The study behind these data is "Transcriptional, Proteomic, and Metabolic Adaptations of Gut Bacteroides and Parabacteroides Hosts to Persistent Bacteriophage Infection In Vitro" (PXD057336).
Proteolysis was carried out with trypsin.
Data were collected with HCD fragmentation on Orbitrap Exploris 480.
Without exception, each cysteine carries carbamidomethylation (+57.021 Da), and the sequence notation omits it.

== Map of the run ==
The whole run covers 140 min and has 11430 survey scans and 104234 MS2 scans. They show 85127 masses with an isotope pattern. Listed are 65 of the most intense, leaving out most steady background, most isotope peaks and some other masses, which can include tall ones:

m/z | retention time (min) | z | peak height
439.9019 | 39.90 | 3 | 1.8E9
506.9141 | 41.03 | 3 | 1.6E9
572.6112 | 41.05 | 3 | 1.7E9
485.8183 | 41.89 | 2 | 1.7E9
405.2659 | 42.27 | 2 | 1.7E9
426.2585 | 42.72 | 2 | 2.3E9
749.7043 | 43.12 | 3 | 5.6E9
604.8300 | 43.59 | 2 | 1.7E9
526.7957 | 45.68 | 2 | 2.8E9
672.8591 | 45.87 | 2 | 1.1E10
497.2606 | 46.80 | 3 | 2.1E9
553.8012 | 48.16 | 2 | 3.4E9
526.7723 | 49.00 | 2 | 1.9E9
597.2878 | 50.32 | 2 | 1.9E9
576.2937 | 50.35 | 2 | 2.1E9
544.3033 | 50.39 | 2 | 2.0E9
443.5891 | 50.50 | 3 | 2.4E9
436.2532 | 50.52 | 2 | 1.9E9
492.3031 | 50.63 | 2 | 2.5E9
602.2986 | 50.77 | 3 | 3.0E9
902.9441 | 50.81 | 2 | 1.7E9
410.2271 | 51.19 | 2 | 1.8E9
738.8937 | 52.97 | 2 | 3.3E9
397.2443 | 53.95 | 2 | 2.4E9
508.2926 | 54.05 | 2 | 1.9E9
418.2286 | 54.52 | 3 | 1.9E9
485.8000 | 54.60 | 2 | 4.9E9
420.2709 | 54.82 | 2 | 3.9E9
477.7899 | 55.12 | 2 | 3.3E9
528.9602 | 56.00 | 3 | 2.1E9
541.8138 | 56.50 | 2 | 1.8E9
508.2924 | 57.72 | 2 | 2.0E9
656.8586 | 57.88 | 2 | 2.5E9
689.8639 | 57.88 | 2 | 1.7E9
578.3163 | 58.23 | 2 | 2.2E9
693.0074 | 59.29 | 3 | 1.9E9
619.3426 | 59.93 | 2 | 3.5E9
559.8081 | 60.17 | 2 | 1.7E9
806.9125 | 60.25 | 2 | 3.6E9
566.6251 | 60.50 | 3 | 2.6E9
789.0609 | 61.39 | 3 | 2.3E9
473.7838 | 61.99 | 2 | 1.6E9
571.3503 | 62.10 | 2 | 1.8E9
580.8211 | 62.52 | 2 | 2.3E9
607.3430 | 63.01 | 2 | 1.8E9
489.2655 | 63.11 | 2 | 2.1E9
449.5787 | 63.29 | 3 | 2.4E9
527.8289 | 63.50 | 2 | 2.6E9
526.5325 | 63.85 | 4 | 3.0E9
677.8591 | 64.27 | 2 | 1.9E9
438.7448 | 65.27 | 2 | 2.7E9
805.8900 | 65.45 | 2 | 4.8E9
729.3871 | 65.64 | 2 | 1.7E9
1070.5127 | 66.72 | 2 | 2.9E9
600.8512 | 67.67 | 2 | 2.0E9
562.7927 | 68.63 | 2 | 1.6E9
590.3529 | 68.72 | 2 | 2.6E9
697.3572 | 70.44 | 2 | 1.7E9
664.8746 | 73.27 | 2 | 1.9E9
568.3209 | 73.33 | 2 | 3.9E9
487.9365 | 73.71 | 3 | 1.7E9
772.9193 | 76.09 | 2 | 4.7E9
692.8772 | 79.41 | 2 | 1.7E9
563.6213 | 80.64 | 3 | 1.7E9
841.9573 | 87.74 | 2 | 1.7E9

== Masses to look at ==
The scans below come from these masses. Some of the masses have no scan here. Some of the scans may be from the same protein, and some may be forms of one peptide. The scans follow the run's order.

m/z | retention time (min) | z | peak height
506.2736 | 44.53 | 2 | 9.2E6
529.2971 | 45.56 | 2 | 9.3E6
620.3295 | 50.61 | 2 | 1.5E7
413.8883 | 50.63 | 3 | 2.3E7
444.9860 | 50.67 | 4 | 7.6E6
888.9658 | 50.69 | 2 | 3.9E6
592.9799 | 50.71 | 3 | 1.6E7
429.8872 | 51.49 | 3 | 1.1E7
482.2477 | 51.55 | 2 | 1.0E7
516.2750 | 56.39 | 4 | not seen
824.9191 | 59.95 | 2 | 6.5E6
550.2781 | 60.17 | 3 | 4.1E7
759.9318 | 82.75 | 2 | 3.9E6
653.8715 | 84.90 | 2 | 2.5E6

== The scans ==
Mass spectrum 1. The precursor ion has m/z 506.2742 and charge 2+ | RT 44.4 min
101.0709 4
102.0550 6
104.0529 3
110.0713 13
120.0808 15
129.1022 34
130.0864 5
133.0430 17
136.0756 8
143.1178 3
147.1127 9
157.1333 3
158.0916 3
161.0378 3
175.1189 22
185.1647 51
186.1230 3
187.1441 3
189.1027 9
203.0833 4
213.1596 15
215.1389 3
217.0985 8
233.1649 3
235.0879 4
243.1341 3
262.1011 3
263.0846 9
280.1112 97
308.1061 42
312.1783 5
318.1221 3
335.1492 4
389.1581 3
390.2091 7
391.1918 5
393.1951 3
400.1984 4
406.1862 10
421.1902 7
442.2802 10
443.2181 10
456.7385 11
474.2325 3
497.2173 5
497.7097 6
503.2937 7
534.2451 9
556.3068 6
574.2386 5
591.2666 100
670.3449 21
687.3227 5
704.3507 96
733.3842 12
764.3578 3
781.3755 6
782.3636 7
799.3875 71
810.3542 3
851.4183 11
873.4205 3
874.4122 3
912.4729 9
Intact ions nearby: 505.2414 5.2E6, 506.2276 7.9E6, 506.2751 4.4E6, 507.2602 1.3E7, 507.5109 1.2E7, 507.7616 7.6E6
Identified fragments: 175.1189 y1 +R, 312.1783 y2 +H, 443.2181 y3 +M, 556.3068 y4 +L, 670.3449 y5 +N, 799.3875 y6 +E, 400.1984 y6++, 912.4729 y7 +I, 456.7385 y7++, 213.1596 b2 +VI, 158.0916 y1-NH3, 781.3755 y6-H2O, 782.3636 y6-NH3, 391.1918 y6-H2O++, 185.1647 a2, 102.0550 Imm-E, 104.0529 Imm-M, 110.0713 Imm-H
Best hit: VIENLMHR
Posterior probability: 99%
Probably mixed in: CFIGQACR [z=2] - 308.1061 b2, 335.1492 y2, 406.1862 y3, 421.1902 b3, 534.2451 y4, 591.2666 y5, 704.3507 y6, 851.4183 y7

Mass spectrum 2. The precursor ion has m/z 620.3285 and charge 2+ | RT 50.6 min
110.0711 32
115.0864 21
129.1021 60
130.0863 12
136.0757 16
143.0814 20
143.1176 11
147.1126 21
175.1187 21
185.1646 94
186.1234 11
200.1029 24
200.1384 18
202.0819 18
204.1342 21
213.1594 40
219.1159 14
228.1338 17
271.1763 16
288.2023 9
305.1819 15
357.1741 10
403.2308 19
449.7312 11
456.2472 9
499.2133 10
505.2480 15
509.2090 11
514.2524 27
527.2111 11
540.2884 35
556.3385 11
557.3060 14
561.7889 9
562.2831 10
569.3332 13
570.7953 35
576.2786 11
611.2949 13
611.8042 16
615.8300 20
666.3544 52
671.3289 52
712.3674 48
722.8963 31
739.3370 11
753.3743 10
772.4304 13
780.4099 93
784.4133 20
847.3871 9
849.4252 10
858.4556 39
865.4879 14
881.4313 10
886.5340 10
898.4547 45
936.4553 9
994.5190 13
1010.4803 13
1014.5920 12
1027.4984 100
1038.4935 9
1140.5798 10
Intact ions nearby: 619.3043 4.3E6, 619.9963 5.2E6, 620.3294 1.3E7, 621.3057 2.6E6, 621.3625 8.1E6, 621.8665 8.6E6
Compared with scan 1, the neutral mass is about 228.11 Da heavier. The peaks in common include that scan's b2. Moved by the same mass: scan 1's y1 to 403.2308 (y3 here), y2 to 540.2884 (y4 here), y3 to 671.3289 (y5 here), y4 to 784.4133 (y6 here), y5 to 898.4547 (y7 here).
Identified fragments: 403.2308 y3 +REV, 540.2884 y4 +H, 671.3289 y5 +M, 784.4133 y6 +L, 898.4547 y7 +N, 449.7312 y7++, 1027.4984 y8 +E, 514.2524 y8++, 1140.5798 y9 +I, 570.7953 y9++, 213.1594 b2 +VI, 456.2472 b4 +EN, 569.3332 b5 +L, 561.7889 b9++, 881.4313 y7-NH3, 1010.4803 y8-NH3, 505.2480 y8-H2O++, 562.2831 y9-NH3++, 185.1646 a2, 200.1384 internal NL-CO, 228.1338 internal NL, 357.1741 internal IEN, 110.0711 Imm-H
Best hit: VIENLMHREV
Posterior probability: 99%

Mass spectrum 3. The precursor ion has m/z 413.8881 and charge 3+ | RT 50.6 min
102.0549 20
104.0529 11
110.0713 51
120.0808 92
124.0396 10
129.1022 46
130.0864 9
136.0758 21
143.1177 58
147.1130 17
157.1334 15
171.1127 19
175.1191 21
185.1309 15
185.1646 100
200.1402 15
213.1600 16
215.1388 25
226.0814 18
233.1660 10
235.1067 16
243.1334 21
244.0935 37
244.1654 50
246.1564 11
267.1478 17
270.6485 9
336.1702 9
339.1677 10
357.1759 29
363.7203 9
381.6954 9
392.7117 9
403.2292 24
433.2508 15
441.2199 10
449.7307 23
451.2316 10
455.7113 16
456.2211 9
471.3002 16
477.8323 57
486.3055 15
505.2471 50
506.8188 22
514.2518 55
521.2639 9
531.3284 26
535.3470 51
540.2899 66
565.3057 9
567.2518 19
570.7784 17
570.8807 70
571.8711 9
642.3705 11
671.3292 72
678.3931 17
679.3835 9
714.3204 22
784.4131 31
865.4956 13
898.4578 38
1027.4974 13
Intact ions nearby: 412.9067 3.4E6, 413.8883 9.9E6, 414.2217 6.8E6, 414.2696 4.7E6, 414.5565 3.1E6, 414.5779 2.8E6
The same neutral mass as scan 2, in a different charge state and at about the same time. Shared peaks include scan 2's y3, y4, y5, y6, y7, y7++, y8 and y8++.
Identified fragments: 403.2292 y3 +REV, 540.2899 y4 +H, 270.6485 y4++, 671.3292 y5 +M, 336.1702 y5++, 784.4131 y6 +L, 392.7117 y6++, 898.4578 y7 +N, 449.7307 y7++, 1027.4974 y8 +E, 514.2518 y8++, 213.1600 b2 +VI, 441.2199 y7-NH3++, 505.2471 y8-H2O++, 185.1646 a2, 339.1677 internal IEN-H2O, 357.1759 internal IEN, 102.0549 Imm-E, 104.0529 Imm-M, 110.0713 Imm-H
Best hit: VIENLMHREV
Posterior probability: 99%

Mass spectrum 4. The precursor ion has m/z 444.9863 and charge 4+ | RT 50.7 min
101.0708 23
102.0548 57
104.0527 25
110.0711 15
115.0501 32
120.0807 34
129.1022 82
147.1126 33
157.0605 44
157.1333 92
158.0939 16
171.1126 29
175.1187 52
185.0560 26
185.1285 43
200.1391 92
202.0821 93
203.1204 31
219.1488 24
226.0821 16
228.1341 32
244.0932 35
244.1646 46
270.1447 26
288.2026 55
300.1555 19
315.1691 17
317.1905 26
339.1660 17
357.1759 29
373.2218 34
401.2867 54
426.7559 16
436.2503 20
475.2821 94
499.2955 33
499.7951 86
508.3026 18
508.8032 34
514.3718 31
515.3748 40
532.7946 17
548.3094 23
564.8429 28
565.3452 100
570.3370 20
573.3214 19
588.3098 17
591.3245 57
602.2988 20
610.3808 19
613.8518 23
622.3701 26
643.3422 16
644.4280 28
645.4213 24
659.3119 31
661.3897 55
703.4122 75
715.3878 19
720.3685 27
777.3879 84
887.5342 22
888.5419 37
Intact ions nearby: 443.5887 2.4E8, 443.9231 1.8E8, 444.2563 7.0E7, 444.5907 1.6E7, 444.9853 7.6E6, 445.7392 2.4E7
Identified fragments: 147.1126 y1 +K, 610.3808 y5, 426.7559 y7++ +LE, 475.2821 y8++ +P, 317.1905 y8+++, 532.7946 y9++ +D, 244.0932 b2 +EN, 357.1759 b3 +I, 129.1022 y1-H2O, 200.1391 y3-NH3++, 588.3098 y10-NH3++, 226.0821 b2-H2O, 339.1660 b3-H2O, 102.0548 a1, 101.0708 Imm-Q, 110.0711 Imm-H
Best hit: ENIVEQDPLEHGIRK
Posterior probability: 99%

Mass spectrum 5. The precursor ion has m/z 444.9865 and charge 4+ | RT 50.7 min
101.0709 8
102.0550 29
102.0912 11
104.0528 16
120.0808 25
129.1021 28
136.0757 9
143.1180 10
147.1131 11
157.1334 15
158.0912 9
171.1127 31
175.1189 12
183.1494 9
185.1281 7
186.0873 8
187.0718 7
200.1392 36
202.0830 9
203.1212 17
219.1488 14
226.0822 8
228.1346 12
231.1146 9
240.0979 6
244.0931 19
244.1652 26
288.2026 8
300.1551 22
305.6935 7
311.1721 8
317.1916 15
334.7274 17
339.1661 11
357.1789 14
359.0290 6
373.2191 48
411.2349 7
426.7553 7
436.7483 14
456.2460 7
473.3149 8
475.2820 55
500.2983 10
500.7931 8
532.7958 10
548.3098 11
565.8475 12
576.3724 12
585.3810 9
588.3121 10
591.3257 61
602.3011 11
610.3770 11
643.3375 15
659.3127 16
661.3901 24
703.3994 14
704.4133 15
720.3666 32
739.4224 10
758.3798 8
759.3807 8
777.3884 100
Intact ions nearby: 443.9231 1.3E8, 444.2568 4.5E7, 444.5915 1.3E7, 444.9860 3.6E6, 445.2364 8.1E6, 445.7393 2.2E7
The same precursor as scan 4 and at about the same time. The peaks in common include scan 4's b2, b3, y1, y5, y7++, y8++, y8+++ and y9++.
Identified fragments: 147.1131 y1 +K, 473.3149 y4 +GIR, 610.3770 y5 +H, 305.6935 y5++, 739.4224 y6 +E, 426.7553 y7++ +L, 475.2820 y8++ +P, 317.1916 y8+++, 532.7958 y9++ +D, 244.0931 b2 +EN, 357.1789 b3 +I, 456.2460 b4 +V, 129.1021 y1-H2O, 200.1392 y3-NH3++, 588.3121 y10-NH3++, 226.0822 b2-H2O, 339.1661 b3-H2O, 102.0550 a1, 101.0709 Imm-Q
Best hit: ENIVEQDPLEHGIRK
Posterior probability: 99%

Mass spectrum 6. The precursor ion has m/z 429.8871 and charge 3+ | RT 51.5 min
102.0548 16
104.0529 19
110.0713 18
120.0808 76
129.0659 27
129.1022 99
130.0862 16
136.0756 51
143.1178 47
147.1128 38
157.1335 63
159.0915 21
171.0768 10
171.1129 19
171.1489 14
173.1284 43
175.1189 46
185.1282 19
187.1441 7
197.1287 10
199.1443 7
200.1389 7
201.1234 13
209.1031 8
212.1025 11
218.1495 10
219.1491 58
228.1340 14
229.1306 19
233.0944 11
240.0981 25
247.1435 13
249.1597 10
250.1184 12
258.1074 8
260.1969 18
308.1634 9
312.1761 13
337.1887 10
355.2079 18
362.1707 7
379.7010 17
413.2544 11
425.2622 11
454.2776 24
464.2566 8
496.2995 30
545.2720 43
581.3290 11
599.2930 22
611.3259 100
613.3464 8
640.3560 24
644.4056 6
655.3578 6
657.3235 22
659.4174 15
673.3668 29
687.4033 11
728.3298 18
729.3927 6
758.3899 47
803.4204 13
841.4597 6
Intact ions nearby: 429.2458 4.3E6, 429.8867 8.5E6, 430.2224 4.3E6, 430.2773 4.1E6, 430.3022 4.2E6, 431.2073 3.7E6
Identified fragments: 147.1128 y1 +K, 218.1495 y2 +A, 355.2079 y3 +H, 454.2776 y4 +V, 640.3560 y5 +W, 803.4204 y6 +Y, 258.1074 b2 +EQ, 129.1022 y1-H2O, 130.0862 y1-NH3, 200.1389 y2-H2O, 201.1234 y2-NH3, 240.0981 b2-H2O, 102.0548 a1, 110.0713 Imm-H, 136.0756 Imm-Y, 159.0915 Imm-W
Best hit: EQLNYWVHAK
Posterior probability: 99%

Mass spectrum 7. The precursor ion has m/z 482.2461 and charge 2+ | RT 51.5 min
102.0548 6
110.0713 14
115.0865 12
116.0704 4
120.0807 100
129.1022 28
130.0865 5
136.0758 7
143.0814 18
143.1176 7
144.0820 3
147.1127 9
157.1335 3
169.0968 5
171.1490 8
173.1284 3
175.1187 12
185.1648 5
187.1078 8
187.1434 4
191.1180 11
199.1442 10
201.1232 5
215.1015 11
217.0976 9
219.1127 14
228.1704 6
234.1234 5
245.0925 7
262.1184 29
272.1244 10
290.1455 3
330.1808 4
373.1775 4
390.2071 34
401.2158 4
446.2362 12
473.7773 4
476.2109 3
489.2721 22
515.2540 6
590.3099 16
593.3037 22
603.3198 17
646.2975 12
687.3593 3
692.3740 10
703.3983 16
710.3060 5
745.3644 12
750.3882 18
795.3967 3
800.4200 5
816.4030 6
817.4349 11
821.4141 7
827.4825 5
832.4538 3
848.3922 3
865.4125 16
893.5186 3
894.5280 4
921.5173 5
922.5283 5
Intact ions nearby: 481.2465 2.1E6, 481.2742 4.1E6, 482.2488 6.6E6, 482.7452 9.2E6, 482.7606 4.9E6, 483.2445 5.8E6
Identified fragments: 175.1187 y1 +R, 290.1455 y2 +D, 446.2362 y4 +GV, 593.3037 y5 +F, 692.3740 y6 +V, 821.4141 y7 +E, 143.0814 b2 +AA, 272.1244 b3 +E, 115.0865 a2, 102.0548 Imm-E, 120.0807 Imm-F
Best hit: AAEVFGVDR
Posterior probability: 99%
Probably mixed in: FAVMNPER [z=2] - 219.1127 b2, 401.2158 y3, 515.2540 y4, 646.2975 y5, 745.3644 y6, 816.4030 y7

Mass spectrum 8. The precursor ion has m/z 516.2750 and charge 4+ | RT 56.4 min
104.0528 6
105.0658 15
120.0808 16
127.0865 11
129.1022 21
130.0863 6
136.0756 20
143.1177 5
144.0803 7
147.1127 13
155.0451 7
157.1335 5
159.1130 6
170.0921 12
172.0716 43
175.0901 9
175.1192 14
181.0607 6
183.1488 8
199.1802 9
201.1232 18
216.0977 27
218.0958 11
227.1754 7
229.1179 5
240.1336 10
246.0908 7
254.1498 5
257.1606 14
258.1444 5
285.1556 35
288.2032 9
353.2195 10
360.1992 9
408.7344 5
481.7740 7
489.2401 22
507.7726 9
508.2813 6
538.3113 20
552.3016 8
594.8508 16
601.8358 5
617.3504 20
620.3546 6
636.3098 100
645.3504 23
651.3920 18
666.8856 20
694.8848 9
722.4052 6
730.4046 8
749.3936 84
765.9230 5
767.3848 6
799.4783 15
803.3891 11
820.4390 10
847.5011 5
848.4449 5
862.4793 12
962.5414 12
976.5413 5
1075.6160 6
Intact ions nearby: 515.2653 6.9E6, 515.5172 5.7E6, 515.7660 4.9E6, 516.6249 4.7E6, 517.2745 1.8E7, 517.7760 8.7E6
Identified fragments: 147.1127 y1 +K, 552.3016 y9++, 601.8358 y10++ +V, 645.3504 y11++ +S, 694.8848 y12++ +V, 730.4046 y13++ +A, 765.9230 y14++ +A, 129.1022 y1-H2O, 130.0863 y1-NH3, 507.7726 y8-H2O++, 175.0901 a2, 104.0528 Imm-M
Best hit: AMESLAAVSVAEEKKEELK
Posterior probability: 90%
Probably mixed in: GNILFEQGR [z=2] - 172.0716 b2, 175.1192 y1, 285.1556 b3, 360.1992 y3, 489.2401 y4, 636.3098 y5, 749.3936 y6, 862.4793 y7

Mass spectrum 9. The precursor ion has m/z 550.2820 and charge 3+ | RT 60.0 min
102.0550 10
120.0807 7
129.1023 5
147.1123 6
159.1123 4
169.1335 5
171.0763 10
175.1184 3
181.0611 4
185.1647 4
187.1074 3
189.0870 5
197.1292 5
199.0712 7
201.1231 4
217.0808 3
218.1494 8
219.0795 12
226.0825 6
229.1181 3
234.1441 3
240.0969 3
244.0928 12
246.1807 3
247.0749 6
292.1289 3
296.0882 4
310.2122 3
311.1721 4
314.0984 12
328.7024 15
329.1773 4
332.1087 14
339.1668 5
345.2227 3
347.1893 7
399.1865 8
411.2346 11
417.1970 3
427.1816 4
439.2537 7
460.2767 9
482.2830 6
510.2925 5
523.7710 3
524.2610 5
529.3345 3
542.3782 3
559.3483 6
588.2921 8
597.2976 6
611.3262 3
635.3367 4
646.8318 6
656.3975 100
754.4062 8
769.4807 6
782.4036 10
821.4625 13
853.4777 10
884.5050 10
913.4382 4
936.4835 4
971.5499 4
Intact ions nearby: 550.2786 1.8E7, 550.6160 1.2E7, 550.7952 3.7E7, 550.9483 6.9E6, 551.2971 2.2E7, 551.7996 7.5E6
Relative to scan 4, this peptide measures about 128.09 Da lighter. Shared peaks include scan 4's b2. Shifted by that mass, divided by the ion's charge: scan 4's y5 to 482.2830 (y4 here), y8++ to 411.2346 (y7++ here).
Identified fragments: 175.1184 y1 +R, 345.2227 y3 +GI, 482.2830 y4 +H, 611.3262 y5 +E, 821.4625 y7 +PL, 411.2346 y7++, 936.4835 y8 +D, 597.2976 y10++ +EQ, 646.8318 y11++ +V, 244.0928 b2 +EN, 523.7710 y9-H2O++, 524.2610 y9-NH3++, 588.2921 y10-H2O++, 226.0825 b2-H2O, 339.1668 b3-H2O, 102.0550 a1, 329.1773 a3
Best hit: ENIVEQDPLEHGIR
Posterior probability: 99%
Probably mixed in: ESDLPVIEAK [z=2] - 147.1123 y1, 217.0808 b2, 218.1494 y2, 332.1087 b3, 347.1893 y3, 460.2767 y4, 559.3483 y5, 656.3975 y6, 769.4807 y7, 884.5050 y8

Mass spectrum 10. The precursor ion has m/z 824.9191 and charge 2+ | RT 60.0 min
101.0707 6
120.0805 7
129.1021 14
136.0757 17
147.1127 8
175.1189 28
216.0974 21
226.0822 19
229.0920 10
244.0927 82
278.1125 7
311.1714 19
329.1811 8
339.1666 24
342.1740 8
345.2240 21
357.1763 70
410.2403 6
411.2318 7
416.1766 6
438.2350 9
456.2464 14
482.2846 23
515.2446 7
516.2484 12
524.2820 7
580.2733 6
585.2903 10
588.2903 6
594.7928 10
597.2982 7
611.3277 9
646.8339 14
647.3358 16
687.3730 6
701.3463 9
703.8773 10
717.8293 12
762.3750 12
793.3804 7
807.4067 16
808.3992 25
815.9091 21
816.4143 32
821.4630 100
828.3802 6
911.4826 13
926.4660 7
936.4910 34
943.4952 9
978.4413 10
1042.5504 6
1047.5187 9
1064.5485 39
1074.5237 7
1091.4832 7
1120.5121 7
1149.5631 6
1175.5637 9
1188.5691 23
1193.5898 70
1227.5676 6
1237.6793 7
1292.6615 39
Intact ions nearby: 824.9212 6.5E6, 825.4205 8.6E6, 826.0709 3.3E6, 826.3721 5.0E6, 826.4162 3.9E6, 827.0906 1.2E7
Same neutral mass as scan 9, at another charge and at about the same time. The peaks in common include scan 9's y3, y4, y5, y7, y7++, y8, y10++ and y11++.
Identified fragments: 175.1189 y1 +R, 345.2240 y3 +GI, 482.2846 y4 +H, 611.3277 y5 +E, 821.4630 y7 +PL, 411.2318 y7++, 936.4910 y8 +D, 1064.5485 y9 +Q, 1193.5898 y10 +E, 597.2982 y10++, 1292.6615 y11 +V, 646.8339 y11++, 244.0927 b2 +EN, 357.1763 b3 +I, 456.2464 b4 +V, 585.2903 b5 +E, 828.3802 b7 +QD, 1047.5187 y9-NH3, 588.2903 y10-H2O++, 226.0822 b2-H2O, 339.1666 b3-H2O, 438.2350 b4-H2O, 216.0974 a2, 329.1811 a3, 815.9091 p-H2O++, 816.4143 p-NH3++, 101.0707 Imm-Q, 647.3358 y11++ 13C
Best hit: ENIVEQDPLEHGIR
Posterior probability: 99%

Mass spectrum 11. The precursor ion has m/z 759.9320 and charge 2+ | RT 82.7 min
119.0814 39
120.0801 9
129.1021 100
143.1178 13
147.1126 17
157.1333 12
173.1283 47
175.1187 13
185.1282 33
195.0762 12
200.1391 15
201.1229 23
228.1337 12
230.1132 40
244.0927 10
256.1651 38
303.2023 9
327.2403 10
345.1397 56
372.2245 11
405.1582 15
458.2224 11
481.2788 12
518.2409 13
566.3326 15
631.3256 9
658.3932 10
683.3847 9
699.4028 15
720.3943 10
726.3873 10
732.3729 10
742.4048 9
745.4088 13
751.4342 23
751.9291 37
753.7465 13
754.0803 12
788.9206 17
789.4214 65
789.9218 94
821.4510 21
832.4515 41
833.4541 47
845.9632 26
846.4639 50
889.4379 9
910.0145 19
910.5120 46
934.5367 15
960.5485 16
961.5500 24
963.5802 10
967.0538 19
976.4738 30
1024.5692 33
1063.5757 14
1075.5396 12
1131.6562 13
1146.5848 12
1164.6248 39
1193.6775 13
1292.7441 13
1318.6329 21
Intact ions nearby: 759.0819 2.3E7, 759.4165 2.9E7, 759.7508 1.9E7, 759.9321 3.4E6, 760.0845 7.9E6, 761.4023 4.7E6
Identified fragments: 147.1126 y1 +K, 303.2023 y3 +GV, 658.3932 y6 +NQI, 821.4510 y7 +Y, 934.5367 y8 +L, 1063.5757 y9 +E, 1164.6248 y10 +T, 185.1282 b2 +IA, 256.1651 b3 +A, 129.1021 y1-H2O, 157.1333 a2
Best hit: IAAVTELYNQIGVK
Posterior probability: 90%
Probably mixed in: TQDIKLPSFDGLKSENIITR [z=3] - 175.1187 y1, 230.1132 b2, 345.1397 b3, 458.2224 b4, 699.4028 b6, 832.4515 y7, 960.5485 y8

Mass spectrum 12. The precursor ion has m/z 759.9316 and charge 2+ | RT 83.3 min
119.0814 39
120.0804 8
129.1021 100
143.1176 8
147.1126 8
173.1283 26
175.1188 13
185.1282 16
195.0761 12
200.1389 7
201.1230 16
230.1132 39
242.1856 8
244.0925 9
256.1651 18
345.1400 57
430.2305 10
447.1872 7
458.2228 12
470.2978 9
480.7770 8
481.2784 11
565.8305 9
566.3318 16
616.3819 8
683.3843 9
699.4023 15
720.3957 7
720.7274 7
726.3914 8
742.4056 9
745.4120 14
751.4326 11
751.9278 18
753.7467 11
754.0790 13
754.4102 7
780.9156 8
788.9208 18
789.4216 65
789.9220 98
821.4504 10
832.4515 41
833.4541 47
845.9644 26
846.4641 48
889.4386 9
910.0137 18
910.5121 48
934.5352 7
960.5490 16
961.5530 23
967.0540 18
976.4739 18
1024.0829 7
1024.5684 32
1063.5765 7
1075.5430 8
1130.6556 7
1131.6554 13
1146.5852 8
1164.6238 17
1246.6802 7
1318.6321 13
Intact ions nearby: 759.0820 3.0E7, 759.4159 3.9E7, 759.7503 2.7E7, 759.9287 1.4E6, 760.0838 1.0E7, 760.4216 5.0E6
Same precursor as scan 11. The peaks in common include that scan's b2, b3, y1, y7, y8, y9 and y10.
Identified fragments: 147.1126 y1 +K, 821.4504 y7, 934.5352 y8 +L, 1063.5765 y9 +E, 1164.6238 y10 +T, 185.1282 b2 +IA, 256.1651 b3 +A, 129.1021 y1-H2O
Best hit: IAAVTELYNQIGVK
Posterior probability: 90%
Probably mixed in: TQDIKLPSFDGLKSENIITR [z=3] - 175.1188 y1, 230.1132 b2, 345.1400 b3, 458.2228 b4, 699.4023 b6, 832.4515 y7, 960.5490 y8, 1130.6556 y10

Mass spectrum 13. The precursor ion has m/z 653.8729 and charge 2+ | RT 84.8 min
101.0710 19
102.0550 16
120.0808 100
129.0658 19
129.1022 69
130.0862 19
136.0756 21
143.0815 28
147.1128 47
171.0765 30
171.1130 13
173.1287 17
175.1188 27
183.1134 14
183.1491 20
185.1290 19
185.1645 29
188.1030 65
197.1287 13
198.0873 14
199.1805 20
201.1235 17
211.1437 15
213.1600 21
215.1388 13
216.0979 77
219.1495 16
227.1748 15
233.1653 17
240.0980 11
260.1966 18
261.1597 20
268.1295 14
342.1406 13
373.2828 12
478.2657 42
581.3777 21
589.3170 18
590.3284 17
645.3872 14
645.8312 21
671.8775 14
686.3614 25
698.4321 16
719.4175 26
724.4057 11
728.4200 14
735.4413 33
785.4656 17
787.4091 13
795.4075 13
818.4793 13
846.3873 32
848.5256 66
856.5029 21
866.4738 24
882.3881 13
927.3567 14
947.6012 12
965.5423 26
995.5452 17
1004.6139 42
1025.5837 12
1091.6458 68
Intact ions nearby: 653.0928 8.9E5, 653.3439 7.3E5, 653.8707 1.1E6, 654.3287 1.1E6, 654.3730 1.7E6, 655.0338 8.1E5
Identified fragments: 147.1128 y1 +K, 260.1966 y2 +L, 373.2828 y3 +L, 735.4413 y6 +NFT, 848.5256 y7 +I, 947.6012 y8 +V, 1004.6139 y9 +G, 1091.6458 y10 +S, 216.0979 b2 +NT, 129.1022 y1-H2O, 130.0862 y1-NH3, 198.0873 b2-H2O, 342.1406 b4-H2O, 188.1030 a2, 120.0808 Imm-F
Best hit: NTSGVINFTLLK
Posterior probability: 99%

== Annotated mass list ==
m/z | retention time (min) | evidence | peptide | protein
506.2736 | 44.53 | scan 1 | VIENLMHR | (2E,6E)-farnesyl diphosphate synthase (A0A6N2R6W4)
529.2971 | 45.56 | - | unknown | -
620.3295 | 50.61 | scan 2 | VIENLMHREV | (2E,6E)-farnesyl diphosphate synthase (A0A6N2R6W4)
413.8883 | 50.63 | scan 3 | VIENLMHREV | (2E,6E)-farnesyl diphosphate synthase (A0A6N2R6W4)
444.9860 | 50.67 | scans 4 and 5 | ENIVEQDPLEHGIRK | aroB
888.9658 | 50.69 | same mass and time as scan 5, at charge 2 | ENIVEQDPLEHGIRK | aroB
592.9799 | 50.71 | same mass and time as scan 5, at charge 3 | ENIVEQDPLEHGIRK | aroB
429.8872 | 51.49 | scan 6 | EQLNYWVHAK | (2E,6E)-farnesyl diphosphate synthase (A0A6N2R6W4)
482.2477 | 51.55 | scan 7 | AAEVFGVDR | Aminotransferase (A0AB37MHN9)
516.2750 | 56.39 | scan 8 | AMESLAAVSVAEEKKEELK | (2E,6E)-farnesyl diphosphate synthase (A0A6N2R6W4)
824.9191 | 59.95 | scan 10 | ENIVEQDPLEHGIR | aroB
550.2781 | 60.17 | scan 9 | ENIVEQDPLEHGIR | aroB
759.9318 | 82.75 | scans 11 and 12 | IAAVTELYNQIGVK | (2E,6E)-farnesyl diphosphate synthase (A0A6N2R6W4)
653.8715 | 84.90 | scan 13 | NTSGVINFTLLK | aroB

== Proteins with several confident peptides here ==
- Scans 1, 2, 3, 6, 8, 11 and 12: 5 peptides of (2E,6E)-farnesyl diphosphate synthase (BILFYP9_00506, A0A6N2R6W4, Bacteroides intestinalis). These scans cover residues 251-260, 268-281, 295-313 and 315-324 of its 324 residues.
- Scans 4, 5, 9, 10 and 13: 3 peptides of 3-dehydroquinate synthase (aroB, A0A415NCG9, Bacteroides intestinalis). These scans cover residues 214-228 and 313-324 of its 351 residues.